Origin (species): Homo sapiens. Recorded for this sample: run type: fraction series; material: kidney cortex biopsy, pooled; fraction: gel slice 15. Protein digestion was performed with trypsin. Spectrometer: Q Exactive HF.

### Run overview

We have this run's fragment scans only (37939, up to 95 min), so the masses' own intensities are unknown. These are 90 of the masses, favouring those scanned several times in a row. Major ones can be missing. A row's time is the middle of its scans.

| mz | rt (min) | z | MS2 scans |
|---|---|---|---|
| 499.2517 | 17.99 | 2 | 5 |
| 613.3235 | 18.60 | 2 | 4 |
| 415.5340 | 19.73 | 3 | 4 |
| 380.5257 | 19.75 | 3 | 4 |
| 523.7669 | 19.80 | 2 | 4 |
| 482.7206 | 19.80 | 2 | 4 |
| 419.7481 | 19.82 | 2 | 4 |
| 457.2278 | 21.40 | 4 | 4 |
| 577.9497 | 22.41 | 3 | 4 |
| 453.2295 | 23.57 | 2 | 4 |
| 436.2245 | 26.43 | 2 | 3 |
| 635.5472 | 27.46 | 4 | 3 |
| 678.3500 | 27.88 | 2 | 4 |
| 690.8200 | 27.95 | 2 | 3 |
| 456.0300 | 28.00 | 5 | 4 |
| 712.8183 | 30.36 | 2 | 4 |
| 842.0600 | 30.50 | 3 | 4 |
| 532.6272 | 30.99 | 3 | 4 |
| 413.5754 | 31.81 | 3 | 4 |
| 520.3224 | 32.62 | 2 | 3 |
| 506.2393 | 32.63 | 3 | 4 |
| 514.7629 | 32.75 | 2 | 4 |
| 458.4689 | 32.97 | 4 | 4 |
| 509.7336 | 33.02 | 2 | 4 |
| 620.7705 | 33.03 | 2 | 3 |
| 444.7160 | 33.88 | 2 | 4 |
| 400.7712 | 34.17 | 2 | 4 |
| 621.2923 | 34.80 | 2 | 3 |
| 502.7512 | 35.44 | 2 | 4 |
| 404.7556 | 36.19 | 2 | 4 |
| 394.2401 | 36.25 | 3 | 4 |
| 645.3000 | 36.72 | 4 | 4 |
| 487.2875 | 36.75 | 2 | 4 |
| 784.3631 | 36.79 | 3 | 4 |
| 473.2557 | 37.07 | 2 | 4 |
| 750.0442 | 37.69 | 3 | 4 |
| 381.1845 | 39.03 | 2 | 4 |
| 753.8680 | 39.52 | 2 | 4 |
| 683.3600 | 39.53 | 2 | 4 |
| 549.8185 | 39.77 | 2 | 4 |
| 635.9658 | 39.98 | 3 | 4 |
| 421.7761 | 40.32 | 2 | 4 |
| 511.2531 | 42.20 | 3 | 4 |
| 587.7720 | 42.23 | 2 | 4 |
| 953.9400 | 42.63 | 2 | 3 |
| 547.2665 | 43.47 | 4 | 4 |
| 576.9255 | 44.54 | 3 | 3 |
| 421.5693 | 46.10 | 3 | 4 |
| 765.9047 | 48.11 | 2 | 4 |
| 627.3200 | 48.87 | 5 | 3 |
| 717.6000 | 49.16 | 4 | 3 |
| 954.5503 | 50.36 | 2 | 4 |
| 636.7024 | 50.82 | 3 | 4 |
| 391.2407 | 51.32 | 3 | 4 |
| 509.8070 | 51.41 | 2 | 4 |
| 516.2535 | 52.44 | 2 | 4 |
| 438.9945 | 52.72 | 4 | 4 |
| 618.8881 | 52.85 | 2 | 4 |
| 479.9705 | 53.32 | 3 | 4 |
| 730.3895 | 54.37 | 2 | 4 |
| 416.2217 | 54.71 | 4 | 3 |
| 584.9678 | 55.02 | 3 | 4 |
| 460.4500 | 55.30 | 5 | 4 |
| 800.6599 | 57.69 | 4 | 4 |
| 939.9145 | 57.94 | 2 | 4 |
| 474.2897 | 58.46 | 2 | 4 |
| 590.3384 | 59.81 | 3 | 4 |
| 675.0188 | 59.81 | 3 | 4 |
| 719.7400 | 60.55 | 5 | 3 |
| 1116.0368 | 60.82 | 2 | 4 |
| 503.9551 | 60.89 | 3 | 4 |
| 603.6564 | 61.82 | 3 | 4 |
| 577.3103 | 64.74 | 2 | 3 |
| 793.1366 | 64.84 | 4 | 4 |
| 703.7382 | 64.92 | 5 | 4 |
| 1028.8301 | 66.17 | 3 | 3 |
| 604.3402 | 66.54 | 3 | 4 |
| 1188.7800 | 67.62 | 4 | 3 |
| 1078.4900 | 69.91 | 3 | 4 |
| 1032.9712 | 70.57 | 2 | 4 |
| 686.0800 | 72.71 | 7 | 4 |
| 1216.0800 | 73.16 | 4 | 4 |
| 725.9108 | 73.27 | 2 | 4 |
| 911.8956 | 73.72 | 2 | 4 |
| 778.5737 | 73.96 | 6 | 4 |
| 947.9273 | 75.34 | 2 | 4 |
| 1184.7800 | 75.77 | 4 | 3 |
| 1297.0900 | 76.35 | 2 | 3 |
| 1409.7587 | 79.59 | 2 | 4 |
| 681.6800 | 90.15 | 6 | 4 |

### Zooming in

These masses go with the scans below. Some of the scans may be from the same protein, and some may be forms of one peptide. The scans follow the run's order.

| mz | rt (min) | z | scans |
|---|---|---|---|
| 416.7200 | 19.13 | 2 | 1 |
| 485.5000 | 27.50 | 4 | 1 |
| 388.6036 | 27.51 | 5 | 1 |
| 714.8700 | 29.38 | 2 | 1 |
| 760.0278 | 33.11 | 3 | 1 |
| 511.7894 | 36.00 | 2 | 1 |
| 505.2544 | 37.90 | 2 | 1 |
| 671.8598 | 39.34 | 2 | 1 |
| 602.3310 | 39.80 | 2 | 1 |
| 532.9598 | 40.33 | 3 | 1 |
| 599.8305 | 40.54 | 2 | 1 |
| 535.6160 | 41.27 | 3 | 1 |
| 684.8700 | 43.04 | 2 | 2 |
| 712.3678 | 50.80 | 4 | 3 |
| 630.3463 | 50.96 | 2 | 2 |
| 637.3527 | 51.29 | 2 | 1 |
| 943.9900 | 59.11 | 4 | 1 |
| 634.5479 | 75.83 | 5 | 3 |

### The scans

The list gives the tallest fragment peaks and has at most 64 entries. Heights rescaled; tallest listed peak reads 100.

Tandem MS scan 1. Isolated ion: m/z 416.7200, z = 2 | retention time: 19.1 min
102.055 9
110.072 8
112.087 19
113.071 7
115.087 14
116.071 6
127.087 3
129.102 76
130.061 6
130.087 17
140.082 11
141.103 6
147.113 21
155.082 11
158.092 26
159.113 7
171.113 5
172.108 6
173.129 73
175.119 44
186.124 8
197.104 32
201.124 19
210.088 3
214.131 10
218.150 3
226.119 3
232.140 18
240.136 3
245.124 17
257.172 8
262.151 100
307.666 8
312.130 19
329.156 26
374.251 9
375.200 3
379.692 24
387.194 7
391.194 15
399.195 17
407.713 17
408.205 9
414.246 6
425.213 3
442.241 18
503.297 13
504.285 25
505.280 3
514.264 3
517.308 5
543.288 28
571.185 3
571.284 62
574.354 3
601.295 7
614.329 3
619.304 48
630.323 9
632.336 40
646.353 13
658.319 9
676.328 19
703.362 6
Possible sequences:
- GRDLESR, 0.90
Fragment assignments: 175.119 is y1; 262.151 is y2; 391.194 is y3; 619.304 is y5; 214.131 is b2; 329.156 is b3; 442.241 is b4; 571.284 is b5; 658.319 is b6; 158.092 is y1-NH3; 245.124 is y2-NH3; 601.295 is y5-H2O; 379.692 is y6-NH3++; 197.104 is b2-NH3; 312.130 is b3-NH3; 425.213 is b4-NH3; 414.246 is a4; 543.288 is a5; 630.323 is a6; 407.713 is parent-H2O++; 408.205 is parent-NH3++; 514.264 is internal-RDLE; 102.055 is immonium E; 112.087 is immonium R-NH3

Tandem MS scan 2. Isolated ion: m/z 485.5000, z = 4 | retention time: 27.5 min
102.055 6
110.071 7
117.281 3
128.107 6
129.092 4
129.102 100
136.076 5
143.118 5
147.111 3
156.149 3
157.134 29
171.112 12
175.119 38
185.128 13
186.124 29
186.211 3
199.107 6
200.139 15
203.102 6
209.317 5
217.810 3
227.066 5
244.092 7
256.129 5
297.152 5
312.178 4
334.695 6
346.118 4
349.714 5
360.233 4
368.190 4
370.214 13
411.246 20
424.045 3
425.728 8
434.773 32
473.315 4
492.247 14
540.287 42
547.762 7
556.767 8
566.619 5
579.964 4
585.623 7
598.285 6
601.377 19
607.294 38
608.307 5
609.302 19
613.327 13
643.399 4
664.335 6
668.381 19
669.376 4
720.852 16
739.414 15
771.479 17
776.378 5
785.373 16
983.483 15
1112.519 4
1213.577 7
Possible sequences:
- LAGKENITEDEAKEVHR, 0.90
Fragment assignments: 175.119 is y1; 312.178 is y2; 411.246 is y3; 540.287 is y4; 668.381 is y5; 334.695 is y5++; 739.414 is y6; 370.214 is y6++; 983.483 is y8; 492.247 is y8++; 1112.519 is y9; 556.767 is y9++; 1213.577 is y10; 607.294 is y10++; 720.852 is y12++; 785.373 is y13++; 566.619 is y14+++; 585.623 is y15+++; 609.302 is y16+++; 185.128 is b2; 613.327 is b6; 425.728 is y7-H2O++; 547.762 is y9-H2O++; 598.285 is y10-H2O++; 776.378 is y13-H2O++; 157.134 is a2; 186.124 is internal-GK; 200.139 is internal-AK; 244.092 is internal-EN; 102.055 is immonium E; 110.071 is immonium H

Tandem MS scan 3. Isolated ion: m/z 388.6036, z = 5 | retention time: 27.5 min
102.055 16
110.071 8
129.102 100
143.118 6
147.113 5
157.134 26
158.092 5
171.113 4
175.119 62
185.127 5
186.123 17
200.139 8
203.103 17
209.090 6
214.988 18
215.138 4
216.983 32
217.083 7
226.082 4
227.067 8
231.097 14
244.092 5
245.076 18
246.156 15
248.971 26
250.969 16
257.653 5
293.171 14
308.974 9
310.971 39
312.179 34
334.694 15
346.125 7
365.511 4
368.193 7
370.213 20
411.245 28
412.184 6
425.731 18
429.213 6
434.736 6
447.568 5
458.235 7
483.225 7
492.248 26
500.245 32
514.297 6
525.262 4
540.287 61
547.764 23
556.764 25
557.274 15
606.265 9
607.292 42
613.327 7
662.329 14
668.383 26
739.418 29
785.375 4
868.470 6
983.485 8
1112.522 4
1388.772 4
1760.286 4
The same neutral mass as scan 2, at another charge and at about the same time. The peaks in common include that scan's y6, y6++, y8, y8++, y9, y9++, y10++ and y13++.
Possible sequences:
- LAGKENITEDEAKEVHR, 0.99
Fragment assignments: 175.119 is y1; 312.179 is y2; 411.245 is y3; 540.287 is y4; 668.383 is y5; 334.694 is y5++; 739.418 is y6; 370.213 is y6++; 868.470 is y7; 434.736 is y7++; 983.485 is y8; 492.248 is y8++; 1112.522 is y9; 556.764 is y9++; 607.292 is y10++; 785.375 is y13++; 185.127 is b2; 613.327 is b6; 158.092 is y1-NH3; 425.731 is y7-H2O++; 547.764 is y9-H2O++; 157.134 is a2; 186.123 is internal-GK; 200.139 is internal-AK; 203.103 is internal-TE-CO; 215.138 is internal-IT; 217.083 is internal-ED-CO; 226.082 is internal-EN-H2O; 227.067 is internal-ED-H2O; 231.097 is internal-TE; 244.092 is internal-EN; 245.076 is internal-ED; 346.125 is internal-TED; 102.055 is immonium E; 110.071 is immonium H

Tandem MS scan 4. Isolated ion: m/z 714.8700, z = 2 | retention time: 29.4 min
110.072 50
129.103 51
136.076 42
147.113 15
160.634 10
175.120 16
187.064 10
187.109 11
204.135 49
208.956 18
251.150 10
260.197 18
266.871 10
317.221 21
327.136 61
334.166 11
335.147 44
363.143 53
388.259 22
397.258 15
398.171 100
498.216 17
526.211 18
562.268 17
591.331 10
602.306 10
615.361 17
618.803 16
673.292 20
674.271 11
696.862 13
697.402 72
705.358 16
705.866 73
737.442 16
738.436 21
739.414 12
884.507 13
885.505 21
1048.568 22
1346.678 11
Possible sequences: no confident match

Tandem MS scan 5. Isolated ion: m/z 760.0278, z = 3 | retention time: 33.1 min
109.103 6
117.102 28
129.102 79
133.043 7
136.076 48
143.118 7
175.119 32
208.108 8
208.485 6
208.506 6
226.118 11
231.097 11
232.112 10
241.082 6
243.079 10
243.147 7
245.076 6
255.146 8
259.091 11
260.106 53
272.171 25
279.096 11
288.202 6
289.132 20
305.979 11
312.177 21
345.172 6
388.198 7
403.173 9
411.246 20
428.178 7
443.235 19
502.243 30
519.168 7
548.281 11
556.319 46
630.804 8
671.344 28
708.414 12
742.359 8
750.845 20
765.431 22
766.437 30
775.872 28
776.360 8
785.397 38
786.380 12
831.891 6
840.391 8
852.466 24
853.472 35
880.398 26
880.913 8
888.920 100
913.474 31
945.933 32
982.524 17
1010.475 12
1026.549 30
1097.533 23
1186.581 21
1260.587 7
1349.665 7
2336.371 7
Possible sequences:
- VC(cam)KNPESNYC(cam)LKNDLGNPR, 0.99
Fragment assignments: 175.119 is y1; 272.171 is y2; 443.235 is y4; 556.319 is y5; 671.344 is y6; 785.397 is y7; 913.474 is y8; 1349.665 is y11; 775.872 is y13++; 840.391 is y14++; 888.920 is y15++; 945.933 is y16++; 260.106 is b2; 388.198 is b3; 502.243 is b4; 255.146 is y2-NH3; 880.398 is y15-NH3++; 232.112 is a2; 289.132 is internal-C(cam)K; 403.173 is internal-C(cam)KN; 428.178 is internal-NPES; 133.043 is immonium C(cam); 136.076 is immonium Y
Apparently also in the isolation window: QEYDESGPSIVHR (2+, m/z 758.85): 312.177 is y2; 411.246 is y3; 708.414 is y6; 765.431 is y7; 852.466 is y8

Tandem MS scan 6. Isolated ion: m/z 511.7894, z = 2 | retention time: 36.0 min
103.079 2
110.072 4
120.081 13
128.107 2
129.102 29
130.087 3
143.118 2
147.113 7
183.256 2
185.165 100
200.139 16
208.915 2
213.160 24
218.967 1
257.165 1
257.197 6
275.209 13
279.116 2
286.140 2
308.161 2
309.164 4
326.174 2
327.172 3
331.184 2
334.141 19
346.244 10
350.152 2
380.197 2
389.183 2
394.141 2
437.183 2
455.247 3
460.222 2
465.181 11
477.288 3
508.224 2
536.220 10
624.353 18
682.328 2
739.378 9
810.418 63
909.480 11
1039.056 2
Possible sequences:
- LVADFMAKK, 0.99
Fragment assignments: 147.113 is y1; 275.209 is y2; 346.244 is y3; 477.288 is y4; 624.353 is y5; 739.378 is y6; 810.418 is y7; 909.480 is y8; 455.247 is y8++; 213.160 is b2; 129.102 is y1-H2O; 130.087 is y1-NH3; 257.197 is y2-H2O; 185.165 is a2; 200.139 is internal-AK; 279.116 is internal-FM; 286.140 is internal-VAD; 334.141 is internal-ADF; 350.152 is internal-FMA; 394.141 is internal-DFM; 465.181 is internal-ADFM; 120.081 is immonium F

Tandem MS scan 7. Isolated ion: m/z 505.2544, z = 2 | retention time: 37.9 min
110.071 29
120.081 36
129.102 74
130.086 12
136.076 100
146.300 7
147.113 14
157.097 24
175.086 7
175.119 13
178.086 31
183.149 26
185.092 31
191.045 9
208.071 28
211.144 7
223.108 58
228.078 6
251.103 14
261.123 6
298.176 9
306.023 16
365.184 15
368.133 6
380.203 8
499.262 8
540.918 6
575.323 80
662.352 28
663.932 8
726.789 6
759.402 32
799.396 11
Possible sequences:
- YSPSPLSMK, 0.99
Fragment assignments: 147.113 is y1; 365.184 is y3; 575.323 is y5; 662.352 is y6; 759.402 is y7; 380.203 is y7++; 251.103 is b2; 129.102 is y1-H2O; 130.086 is y1-NH3; 261.123 is y2-NH3; 223.108 is a2; 157.097 is internal-SP-CO; 183.149 is internal-PL-CO; 185.092 is internal-SP; 211.144 is internal-PL; 298.176 is internal-SPL; 136.076 is immonium Y

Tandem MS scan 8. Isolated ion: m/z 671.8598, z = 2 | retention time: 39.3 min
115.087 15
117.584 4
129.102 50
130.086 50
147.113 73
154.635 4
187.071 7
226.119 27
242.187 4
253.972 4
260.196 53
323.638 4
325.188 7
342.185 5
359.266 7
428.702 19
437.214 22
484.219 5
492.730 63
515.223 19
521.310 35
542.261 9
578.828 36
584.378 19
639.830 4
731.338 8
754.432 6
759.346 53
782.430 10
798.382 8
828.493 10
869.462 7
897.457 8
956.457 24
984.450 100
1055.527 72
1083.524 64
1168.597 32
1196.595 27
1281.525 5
Possible sequences:
- ADDGRPFPQVIK, 0.99
Fragment assignments: 147.113 is y1; 260.196 is y2; 359.266 is y3; 584.378 is y5; 828.493 is y7; 521.310 is y9++; 578.828 is y10++; 187.071 is b2; 515.223 is b5; 759.346 is b7; 428.702 is b8++; 984.450 is b9; 492.730 is b9++; 1083.524 is b10; 542.261 is b10++; 1196.595 is b11; 129.102 is y1-H2O; 130.086 is y1-NH3; 242.187 is y2-H2O; 484.219 is b9-NH3++; 956.457 is a9; 1055.527 is a10; 226.119 is internal-PQ; 325.188 is internal-PQV

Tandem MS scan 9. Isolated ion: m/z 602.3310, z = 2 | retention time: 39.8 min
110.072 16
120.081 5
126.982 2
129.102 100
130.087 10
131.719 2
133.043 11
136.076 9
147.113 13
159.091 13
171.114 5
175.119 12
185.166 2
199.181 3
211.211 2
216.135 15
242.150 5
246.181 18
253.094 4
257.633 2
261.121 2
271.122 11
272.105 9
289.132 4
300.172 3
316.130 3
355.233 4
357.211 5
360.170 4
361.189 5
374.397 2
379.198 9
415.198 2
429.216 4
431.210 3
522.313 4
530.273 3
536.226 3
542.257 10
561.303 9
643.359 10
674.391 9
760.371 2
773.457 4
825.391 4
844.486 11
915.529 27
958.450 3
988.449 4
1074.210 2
Possible sequences:
- C(cam)KAAVLWEVK, 0.99
Fragment assignments: 147.113 is y1; 246.181 is y2; 561.303 is y4; 674.391 is y5; 773.457 is y6; 844.486 is y7; 915.529 is y8; 522.313 is y9++; 289.132 is b2; 360.170 is b3; 431.210 is b4; 530.273 is b5; 643.359 is b6; 129.102 is y1-H2O; 130.087 is y1-NH3; 357.211 is y3-H2O; 271.122 is b2-H2O; 272.105 is b2-NH3; 133.043 is a1; 171.114 is internal-AV; 242.150 is internal-AAV; 300.172 is internal-LW; 316.130 is internal-WE; 355.233 is internal-AAVL; 415.198 is internal-WEV; 429.216 is internal-LWE; 159.091 is immonium W

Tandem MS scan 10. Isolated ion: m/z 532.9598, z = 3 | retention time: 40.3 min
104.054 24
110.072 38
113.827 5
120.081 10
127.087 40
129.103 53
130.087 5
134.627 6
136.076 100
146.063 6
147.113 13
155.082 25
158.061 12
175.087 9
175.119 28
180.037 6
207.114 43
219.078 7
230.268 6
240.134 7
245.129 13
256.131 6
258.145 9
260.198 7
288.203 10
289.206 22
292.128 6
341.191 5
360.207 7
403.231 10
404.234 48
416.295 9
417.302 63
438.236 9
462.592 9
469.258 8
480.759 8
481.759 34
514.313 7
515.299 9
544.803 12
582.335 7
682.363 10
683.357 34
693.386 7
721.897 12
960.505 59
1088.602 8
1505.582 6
Possible sequences:
- GPGPTVKPSGHLFFR, 0.99
Fragment assignments: 175.119 is y1; 469.258 is y3; 582.335 is y4; 360.207 is y5++; 960.505 is y8; 480.759 is y8++; 1088.602 is y9; 544.803 is y9++; 693.386 is y12++; 462.592 is y12+++; 721.897 is y13++; 155.082 is b2; 127.087 is a2; 256.131 is internal-GPT; 110.072 is immonium H; 120.081 is immonium F

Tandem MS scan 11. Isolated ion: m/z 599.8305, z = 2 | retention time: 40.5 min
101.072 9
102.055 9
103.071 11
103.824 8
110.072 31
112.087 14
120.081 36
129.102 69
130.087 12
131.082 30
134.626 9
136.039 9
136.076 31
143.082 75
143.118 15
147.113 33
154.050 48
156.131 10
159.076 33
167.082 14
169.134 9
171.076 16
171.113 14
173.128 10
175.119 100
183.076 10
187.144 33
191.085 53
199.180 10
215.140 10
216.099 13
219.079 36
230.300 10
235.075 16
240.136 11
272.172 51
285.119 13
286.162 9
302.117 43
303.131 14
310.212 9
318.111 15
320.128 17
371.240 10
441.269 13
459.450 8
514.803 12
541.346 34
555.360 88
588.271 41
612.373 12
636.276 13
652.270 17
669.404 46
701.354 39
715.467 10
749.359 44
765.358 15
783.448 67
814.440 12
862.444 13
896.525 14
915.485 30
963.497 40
Possible sequences:
- SAGSLNGAGLVPR, 0.99
Fragment assignments: 175.119 is y1; 272.172 is y2; 371.240 is y3; 541.346 is y5; 669.404 is y7; 783.448 is y8; 896.525 is y9; 159.076 is b2; 216.099 is b3; 303.131 is b4; 285.119 is b4-H2O; 131.082 is a2; 310.212 is internal-LVP; 112.087 is immonium R-NH3

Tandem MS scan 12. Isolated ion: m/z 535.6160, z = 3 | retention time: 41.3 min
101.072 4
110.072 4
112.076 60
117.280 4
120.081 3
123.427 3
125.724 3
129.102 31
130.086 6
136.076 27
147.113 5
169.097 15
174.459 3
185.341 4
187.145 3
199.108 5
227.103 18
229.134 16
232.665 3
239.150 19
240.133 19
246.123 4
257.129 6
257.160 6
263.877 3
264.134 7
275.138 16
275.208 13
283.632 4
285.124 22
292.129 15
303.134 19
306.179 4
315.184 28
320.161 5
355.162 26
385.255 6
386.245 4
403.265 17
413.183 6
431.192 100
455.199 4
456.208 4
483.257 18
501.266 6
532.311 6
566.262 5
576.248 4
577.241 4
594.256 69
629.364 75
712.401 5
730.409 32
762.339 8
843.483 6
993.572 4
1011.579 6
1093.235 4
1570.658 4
Possible sequences:
- (ac)-PYQYPALTPEQKK, 0.99
Fragment assignments: 147.113 is y1; 275.208 is y2; 403.265 is y3; 532.311 is y4; 629.364 is y5; 315.184 is y5++; 730.409 is y6; 843.483 is y7; 1011.579 is y9; 303.134 is b2; 431.192 is b3; 594.256 is b4; 762.339 is b6; 129.102 is y1-H2O; 130.086 is y1-NH3; 385.255 is y3-H2O; 386.245 is y3-NH3; 306.179 is y5-H2O++; 712.401 is y6-H2O; 993.572 is y9-H2O; 285.124 is b2-H2O; 413.183 is b3-H2O; 576.248 is b4-H2O; 112.076 is a1; 275.138 is a2; 566.262 is a4; 169.097 is internal-PA; 199.108 is internal-TP; 227.103 is internal-PE; 257.160 is internal-QK; 264.134 is internal-YQ-CO; 292.129 is internal-YQ; 355.162 is internal-PEQ; 456.208 is internal-TPEQ; 483.257 is internal-PEQK; 101.072 is immonium Q; 136.076 is immonium Y

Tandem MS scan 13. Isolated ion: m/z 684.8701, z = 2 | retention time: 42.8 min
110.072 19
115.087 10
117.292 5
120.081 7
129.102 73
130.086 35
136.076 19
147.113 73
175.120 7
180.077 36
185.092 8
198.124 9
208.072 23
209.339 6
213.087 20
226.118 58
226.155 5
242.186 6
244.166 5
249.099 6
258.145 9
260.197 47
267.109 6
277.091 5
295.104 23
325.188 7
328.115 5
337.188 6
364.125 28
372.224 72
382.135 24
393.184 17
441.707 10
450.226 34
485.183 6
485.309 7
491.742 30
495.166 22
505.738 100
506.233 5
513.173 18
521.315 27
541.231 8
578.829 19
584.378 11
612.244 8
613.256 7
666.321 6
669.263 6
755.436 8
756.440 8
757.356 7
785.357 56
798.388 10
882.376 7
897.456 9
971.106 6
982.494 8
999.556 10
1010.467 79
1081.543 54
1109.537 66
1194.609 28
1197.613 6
Compared with scan 8, the neutral mass is about 26.02 Da heavier. Shared peaks include scan 8's y1, y2, y5, y9++ and y10++. Shifted by that mass, divided by the ion's charge: that scan's b2 to 213.087, b5 to 541.231, b7 to 785.357, b8++ to 441.707, b9 to 1010.467.
Possible sequences:
- (+26)-ADDGRPFPQVIK, 0.80
Fragment assignments: 147.113 is y1; 260.197 is y2; 584.378 is y5; 521.315 is y9++; 578.829 is y10++; 213.087 is b2; 328.115 is b3; 541.231 is b5; 785.357 is b7; 393.184 is b7++; 441.707 is b8++; 1010.467 is b9; 505.738 is b9++; 1109.537 is b10; 129.102 is y1-H2O; 130.086 is y1-NH3; 242.186 is y2-H2O; 185.092 is a2; 1081.543 is a10; 198.124 is internal-PQ-CO; 226.118 is internal-PQ; 325.188 is internal-PQV; 120.081 is immonium F

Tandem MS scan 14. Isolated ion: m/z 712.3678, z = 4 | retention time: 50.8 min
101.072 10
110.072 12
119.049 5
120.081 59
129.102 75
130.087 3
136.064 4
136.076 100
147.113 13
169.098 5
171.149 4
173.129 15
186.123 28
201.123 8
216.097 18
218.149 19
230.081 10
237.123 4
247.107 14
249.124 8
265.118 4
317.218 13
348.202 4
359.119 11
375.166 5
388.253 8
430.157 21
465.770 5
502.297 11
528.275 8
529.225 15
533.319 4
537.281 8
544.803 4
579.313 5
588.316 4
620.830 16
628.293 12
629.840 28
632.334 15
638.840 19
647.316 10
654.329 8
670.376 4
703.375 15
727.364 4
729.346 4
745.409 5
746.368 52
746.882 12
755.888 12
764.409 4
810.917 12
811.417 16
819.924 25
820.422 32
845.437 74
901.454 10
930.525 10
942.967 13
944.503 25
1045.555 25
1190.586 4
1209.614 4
Possible sequences:
- GKPIHHFLGTSTFSQYTVVDENAVAK, 0.99
Fragment assignments: 147.113 is y1; 218.149 is y2; 317.218 is y3; 388.253 is y4; 502.297 is y5; 746.368 is y7; 845.437 is y8; 944.503 is y9; 1045.555 is y10; 186.123 is b2; 533.319 is b5; 670.376 is b6; 930.525 is b8; 465.770 is b8++; 544.803 is b10++; 588.316 is b11++; 638.840 is b12++; 755.888 is b14++; 819.924 is b15++; 901.454 is b16++; 129.102 is y1-H2O; 130.087 is y1-NH3; 201.123 is y2-NH3; 729.346 is y7-NH3; 169.098 is b2-NH3; 579.313 is b11-H2O++; 629.840 is b12-H2O++; 703.375 is b13-H2O++; 746.882 is b14-H2O++; 810.917 is b15-H2O++; 811.417 is b15-NH3++; 942.967 is b17-H2O++; 216.097 is internal-SQ; 237.123 is internal-YT-CO; 247.107 is internal-YT-H2O; 249.124 is internal-TF; 265.118 is internal-YT; 348.202 is internal-PIH; 359.119 is internal-DEN; 430.157 is internal-DENA; 632.334 is internal-PIHHF; 745.409 is internal-PIHHFL; 101.072 is immonium Q; 110.072 is immonium H; 120.081 is immonium F; 136.076 is immonium Y; 820.422 is b15++ iso1

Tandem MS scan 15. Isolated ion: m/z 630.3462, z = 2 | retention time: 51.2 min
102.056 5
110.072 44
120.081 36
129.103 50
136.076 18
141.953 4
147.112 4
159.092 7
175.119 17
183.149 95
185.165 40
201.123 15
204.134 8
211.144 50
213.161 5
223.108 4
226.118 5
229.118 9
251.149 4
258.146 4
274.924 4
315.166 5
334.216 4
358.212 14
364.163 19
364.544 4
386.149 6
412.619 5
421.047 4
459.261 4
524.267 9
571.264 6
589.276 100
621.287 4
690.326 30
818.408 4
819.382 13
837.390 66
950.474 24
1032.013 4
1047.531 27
Possible sequences:
- VIPLFTPQC(cam)GK, 0.99
Fragment assignments: 147.112 is y1; 204.134 is y2; 364.163 is y3; 589.276 is y5; 690.326 is y6; 837.390 is y7; 950.474 is y8; 1047.531 is y9; 524.267 is y9++; 213.161 is b2; 129.103 is y1-H2O; 819.382 is y7-H2O; 185.165 is a2; 183.149 is internal-IP-CO; 211.144 is internal-IP; 226.118 is internal-PQ; 358.212 is internal-PLF; 386.149 is internal-PQC(cam); 459.261 is internal-PLFT; 120.081 is immonium F

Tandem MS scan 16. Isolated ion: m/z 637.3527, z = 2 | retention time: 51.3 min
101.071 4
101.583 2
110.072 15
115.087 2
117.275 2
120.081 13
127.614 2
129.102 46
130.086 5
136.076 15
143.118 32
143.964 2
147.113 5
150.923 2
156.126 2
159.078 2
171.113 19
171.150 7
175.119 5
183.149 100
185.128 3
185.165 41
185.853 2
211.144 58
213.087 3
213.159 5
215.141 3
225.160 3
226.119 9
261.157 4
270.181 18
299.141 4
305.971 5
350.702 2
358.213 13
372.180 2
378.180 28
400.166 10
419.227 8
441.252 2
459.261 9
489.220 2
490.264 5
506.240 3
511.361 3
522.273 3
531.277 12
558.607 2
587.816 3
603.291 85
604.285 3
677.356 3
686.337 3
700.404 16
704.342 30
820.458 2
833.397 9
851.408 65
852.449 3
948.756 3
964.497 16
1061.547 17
Compared with scan 15, this peptide measures about 14.01 Da heavier. The peaks in common include scan 15's b2 and y1. Shifted by that mass: scan 15's y3 to 378.180, y5 to 603.291, y6 to 704.342, y7 to 851.408, y8 to 964.497.
Possible sequences:
- VIPLFTPQC(pam)GK, 0.75
Fragment assignments: 147.113 is y1; 378.180 is y3; 506.240 is y4; 603.291 is y5; 704.342 is y6; 851.408 is y7; 964.497 is y8; 1061.547 is y9; 531.277 is y9++; 587.816 is y10++; 213.159 is b2; 129.102 is y1-H2O; 130.086 is y1-NH3; 489.220 is y4-NH3; 686.337 is y6-H2O; 833.397 is y7-H2O; 522.273 is y9-H2O++; 185.165 is a2; 183.149 is internal-IP-CO; 211.144 is internal-IP; 226.119 is internal-PQ; 358.213 is internal-PLF; 400.166 is internal-PQC(pam); 459.261 is internal-PLFT; 101.071 is immonium Q; 120.081 is immonium F

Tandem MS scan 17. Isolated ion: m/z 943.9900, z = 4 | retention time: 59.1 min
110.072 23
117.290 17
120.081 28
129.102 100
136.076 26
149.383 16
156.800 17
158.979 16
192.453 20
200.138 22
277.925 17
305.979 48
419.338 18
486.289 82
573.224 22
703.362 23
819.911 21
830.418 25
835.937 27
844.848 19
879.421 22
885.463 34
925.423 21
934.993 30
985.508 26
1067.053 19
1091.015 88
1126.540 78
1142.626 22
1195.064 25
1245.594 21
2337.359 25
Possible sequences:
- GKPIHHFLGTSTFSQYTVVDENAVAKIDAASPLEK via the M+2 peak, 0.60
Fragment assignments: 486.289 is y4; 830.418 is y8; 1142.626 is y11; 835.937 is y16++; 885.463 is y17++; 934.993 is y18++; 985.508 is y19++; 1067.053 is y20++; 819.911 is b15++; 129.102 is y1-H2O; 703.362 is b13-H2O++; 110.072 is immonium H; 120.081 is immonium F; 136.076 is immonium Y

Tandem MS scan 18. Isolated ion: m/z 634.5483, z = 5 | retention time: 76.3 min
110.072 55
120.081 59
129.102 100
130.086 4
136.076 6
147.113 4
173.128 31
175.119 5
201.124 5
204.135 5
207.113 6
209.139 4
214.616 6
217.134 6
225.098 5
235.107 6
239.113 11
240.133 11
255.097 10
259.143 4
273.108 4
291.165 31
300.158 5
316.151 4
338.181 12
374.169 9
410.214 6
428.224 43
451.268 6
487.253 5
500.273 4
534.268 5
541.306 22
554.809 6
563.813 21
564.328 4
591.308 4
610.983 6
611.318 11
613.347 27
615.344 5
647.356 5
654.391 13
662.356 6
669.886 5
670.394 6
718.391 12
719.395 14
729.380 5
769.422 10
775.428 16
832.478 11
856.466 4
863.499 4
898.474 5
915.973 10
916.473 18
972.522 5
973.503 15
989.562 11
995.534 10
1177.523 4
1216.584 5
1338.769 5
Possible sequences:
- KFSLDALITHVLPFEKINEGFDLLHSGK, 0.99
Fragment assignments: 147.113 is y1; 204.135 is y2; 291.165 is y3; 428.224 is y4; 214.616 is y4++; 541.306 is y5; 654.391 is y6; 769.422 is y7; 916.473 is y8; 973.503 is y9; 487.253 is y9++; 1216.584 is y11; 729.380 is y13++; 915.973 is y16++; 610.983 is y16+++; 972.522 is y17++; 898.474 is y24+++; 591.308 is b5; 662.356 is b6; 775.428 is b7; 989.562 is b9; 563.813 is b10++; 613.347 is b11++; 1338.769 is b12; 669.886 is b12++; 856.466 is b15++; 129.102 is y1-H2O; 130.086 is y1-NH3; 410.214 is y4-H2O; 259.143 is b2-NH3; 554.809 is b10-H2O++; 173.128 is internal-SL-CO; 201.124 is internal-SL; 207.113 is internal-FS-CO; 225.098 is internal-HS; 235.107 is internal-FS; 239.113 is internal-TH; 316.151 is internal-SLD; 338.181 is internal-THV; 374.169 is internal-PFE; 615.344 is internal-PFEKI; 110.072 is immonium H; 120.081 is immonium F; 611.318 is y16+++ iso1; 670.394 is b12++ iso1

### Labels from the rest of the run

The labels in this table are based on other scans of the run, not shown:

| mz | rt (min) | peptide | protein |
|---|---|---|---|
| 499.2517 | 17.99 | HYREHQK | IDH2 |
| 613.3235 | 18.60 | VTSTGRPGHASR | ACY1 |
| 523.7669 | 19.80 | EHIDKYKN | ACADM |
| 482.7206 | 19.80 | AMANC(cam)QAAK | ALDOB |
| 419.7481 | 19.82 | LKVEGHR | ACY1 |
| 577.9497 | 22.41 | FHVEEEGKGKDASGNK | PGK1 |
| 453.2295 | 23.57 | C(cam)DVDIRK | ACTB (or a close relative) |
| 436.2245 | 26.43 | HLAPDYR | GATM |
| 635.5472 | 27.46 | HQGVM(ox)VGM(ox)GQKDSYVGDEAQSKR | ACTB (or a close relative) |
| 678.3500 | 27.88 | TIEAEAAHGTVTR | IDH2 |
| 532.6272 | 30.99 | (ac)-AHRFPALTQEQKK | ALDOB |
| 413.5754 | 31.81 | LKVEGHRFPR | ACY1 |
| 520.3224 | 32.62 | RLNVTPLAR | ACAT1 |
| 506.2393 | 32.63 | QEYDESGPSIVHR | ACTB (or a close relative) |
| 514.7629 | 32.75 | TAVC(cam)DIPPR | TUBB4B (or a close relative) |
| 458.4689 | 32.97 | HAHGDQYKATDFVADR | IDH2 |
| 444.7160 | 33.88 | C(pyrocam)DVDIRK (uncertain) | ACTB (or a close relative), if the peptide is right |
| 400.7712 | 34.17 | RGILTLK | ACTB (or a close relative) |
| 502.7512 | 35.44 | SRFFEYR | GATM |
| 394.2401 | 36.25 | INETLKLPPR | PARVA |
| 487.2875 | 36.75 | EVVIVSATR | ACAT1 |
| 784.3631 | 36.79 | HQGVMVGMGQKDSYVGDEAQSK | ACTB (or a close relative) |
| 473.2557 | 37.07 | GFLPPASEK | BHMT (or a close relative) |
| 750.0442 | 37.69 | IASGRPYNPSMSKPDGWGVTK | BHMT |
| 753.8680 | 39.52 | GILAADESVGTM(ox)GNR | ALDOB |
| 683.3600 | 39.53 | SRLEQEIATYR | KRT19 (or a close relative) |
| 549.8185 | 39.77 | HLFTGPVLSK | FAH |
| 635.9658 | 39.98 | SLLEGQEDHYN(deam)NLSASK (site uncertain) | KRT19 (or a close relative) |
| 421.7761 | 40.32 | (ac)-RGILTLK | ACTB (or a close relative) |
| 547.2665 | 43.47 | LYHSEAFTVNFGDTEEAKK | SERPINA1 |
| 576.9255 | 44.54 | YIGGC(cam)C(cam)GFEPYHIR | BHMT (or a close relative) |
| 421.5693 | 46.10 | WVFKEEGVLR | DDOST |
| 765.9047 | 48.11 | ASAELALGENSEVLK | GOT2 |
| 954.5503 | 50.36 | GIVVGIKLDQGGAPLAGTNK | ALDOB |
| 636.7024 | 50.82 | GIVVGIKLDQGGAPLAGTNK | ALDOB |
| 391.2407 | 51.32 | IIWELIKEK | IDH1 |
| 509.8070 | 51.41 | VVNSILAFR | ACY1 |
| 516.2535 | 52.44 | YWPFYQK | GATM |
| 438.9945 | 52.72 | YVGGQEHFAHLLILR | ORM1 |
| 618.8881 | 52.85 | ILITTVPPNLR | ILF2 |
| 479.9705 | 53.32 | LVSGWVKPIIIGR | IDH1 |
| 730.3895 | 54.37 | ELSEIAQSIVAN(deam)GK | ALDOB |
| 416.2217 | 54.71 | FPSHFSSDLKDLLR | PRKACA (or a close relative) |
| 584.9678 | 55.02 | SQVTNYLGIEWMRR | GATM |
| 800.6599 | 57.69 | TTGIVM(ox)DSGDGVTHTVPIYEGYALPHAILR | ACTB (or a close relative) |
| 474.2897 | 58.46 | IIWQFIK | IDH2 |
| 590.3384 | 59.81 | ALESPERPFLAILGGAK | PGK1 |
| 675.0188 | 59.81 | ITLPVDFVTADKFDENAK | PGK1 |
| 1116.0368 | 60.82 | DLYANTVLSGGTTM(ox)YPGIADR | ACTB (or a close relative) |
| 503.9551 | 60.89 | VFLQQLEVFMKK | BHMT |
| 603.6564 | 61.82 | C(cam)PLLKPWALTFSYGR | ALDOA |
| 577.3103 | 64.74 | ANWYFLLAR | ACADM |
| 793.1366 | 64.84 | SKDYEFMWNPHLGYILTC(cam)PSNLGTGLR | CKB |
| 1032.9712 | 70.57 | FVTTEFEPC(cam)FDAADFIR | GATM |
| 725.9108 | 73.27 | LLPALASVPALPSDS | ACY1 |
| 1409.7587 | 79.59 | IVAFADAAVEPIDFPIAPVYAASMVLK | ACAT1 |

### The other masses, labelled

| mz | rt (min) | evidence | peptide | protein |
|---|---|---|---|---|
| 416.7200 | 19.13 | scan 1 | GRDLESR | BROX |
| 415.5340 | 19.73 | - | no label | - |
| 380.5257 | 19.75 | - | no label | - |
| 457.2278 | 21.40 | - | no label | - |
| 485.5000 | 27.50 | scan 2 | LAGKENITEDEAKEVHR | BROX |
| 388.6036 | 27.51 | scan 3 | LAGKENITEDEAKEVHR | BROX |
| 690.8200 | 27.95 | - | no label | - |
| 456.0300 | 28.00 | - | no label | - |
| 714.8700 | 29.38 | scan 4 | no label | - |
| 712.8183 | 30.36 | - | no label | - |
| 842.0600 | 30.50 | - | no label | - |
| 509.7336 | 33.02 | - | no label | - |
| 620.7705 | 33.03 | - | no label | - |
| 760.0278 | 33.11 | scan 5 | VC(cam)KNPESNYC(cam)LKNDLGNPR | ADH1B |
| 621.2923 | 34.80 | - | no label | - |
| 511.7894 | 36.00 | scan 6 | LVADFMAKK | ADH1B (or a close relative) |
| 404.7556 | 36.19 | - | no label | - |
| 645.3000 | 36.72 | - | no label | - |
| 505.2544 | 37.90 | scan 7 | YSPSPLSMK | PDK4 |
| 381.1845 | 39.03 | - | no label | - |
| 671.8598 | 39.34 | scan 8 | ADDGRPFPQVIK | ALDOA |
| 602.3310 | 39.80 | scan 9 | C(cam)KAAVLWEVK | ADH1B |
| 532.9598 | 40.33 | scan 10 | GPGPTVKPSGHLFFR | BROX |
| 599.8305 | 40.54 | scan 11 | SAGSLNGAGLVPR | PDK4 |
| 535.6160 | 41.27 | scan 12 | (ac)-PYQYPALTPEQKK | ALDOA |
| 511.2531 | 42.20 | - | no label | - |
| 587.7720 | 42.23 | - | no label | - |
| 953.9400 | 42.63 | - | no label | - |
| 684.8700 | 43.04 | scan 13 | (+26)-ADDGRPFPQVIK (uncertain) | ALDOA, if the peptide is right |
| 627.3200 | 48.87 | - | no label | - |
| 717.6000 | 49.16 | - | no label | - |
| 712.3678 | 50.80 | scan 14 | GKPIHHFLGTSTFSQYTVVDENAVAK | ADH1B |
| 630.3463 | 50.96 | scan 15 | VIPLFTPQC(cam)GK | ADH1B (or a close relative) |
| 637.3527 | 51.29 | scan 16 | VIPLFTPQC(pam)GK (uncertain) | ADH1B (or a close relative), if the peptide is right |
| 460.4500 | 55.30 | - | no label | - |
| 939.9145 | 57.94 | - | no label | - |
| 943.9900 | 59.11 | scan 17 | GKPIHHFLGTSTFSQYTVVDENAVAKIDAASPLEK via the M+2 peak (uncertain) | ADH1B, if the peptide is right |
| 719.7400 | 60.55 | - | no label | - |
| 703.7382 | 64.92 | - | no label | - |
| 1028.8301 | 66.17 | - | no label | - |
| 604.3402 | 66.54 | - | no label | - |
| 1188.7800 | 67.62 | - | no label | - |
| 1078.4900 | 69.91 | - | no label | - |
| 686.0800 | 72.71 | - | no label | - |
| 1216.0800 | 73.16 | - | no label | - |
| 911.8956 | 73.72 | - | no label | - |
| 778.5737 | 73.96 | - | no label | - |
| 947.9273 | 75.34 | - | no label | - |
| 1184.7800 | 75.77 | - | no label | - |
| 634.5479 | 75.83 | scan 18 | KFSLDALITHVLPFEKINEGFDLLHSGK | ADH1B (or a close relative) |
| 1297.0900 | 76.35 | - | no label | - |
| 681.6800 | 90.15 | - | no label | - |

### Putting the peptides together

- Scans 1, 2, 3 and 10: 3 peptides of BRO1 domain-containing protein BROX (BROX, Q5VW32). These scans cover residues 129-145, 172-178 and 296-310 of its 411 residues.
- Scans 5, 6, 9, 14, 15 and 18: 6 peptides of All-trans-retinol dehydrogenase [NAD(+)] ADH1B (ADH1B, P00325). These scans cover residues 10-19, 90-100, 103-121, 135-160 and 332-367 of its 375 residues. 3 of the peptides could also come from a close relative. Scans 16 and 17 may belong here too.
- Scans 7 and 11: 2 peptides of [Pyruvate dehydrogenase (acetyl-transferring)] kinase isozyme 4, mitochondrial (PDK4, Q16654). These scans cover residues 10-22 and 30-38 of its 411 residues.
- Scans 8 and 12: 2 peptides of Fructose-bisphosphate aldolase A (ALDOA, P04075). These scans cover residues 2-14 and 88-99 of its 364 residues. Scan 13 may belong here too.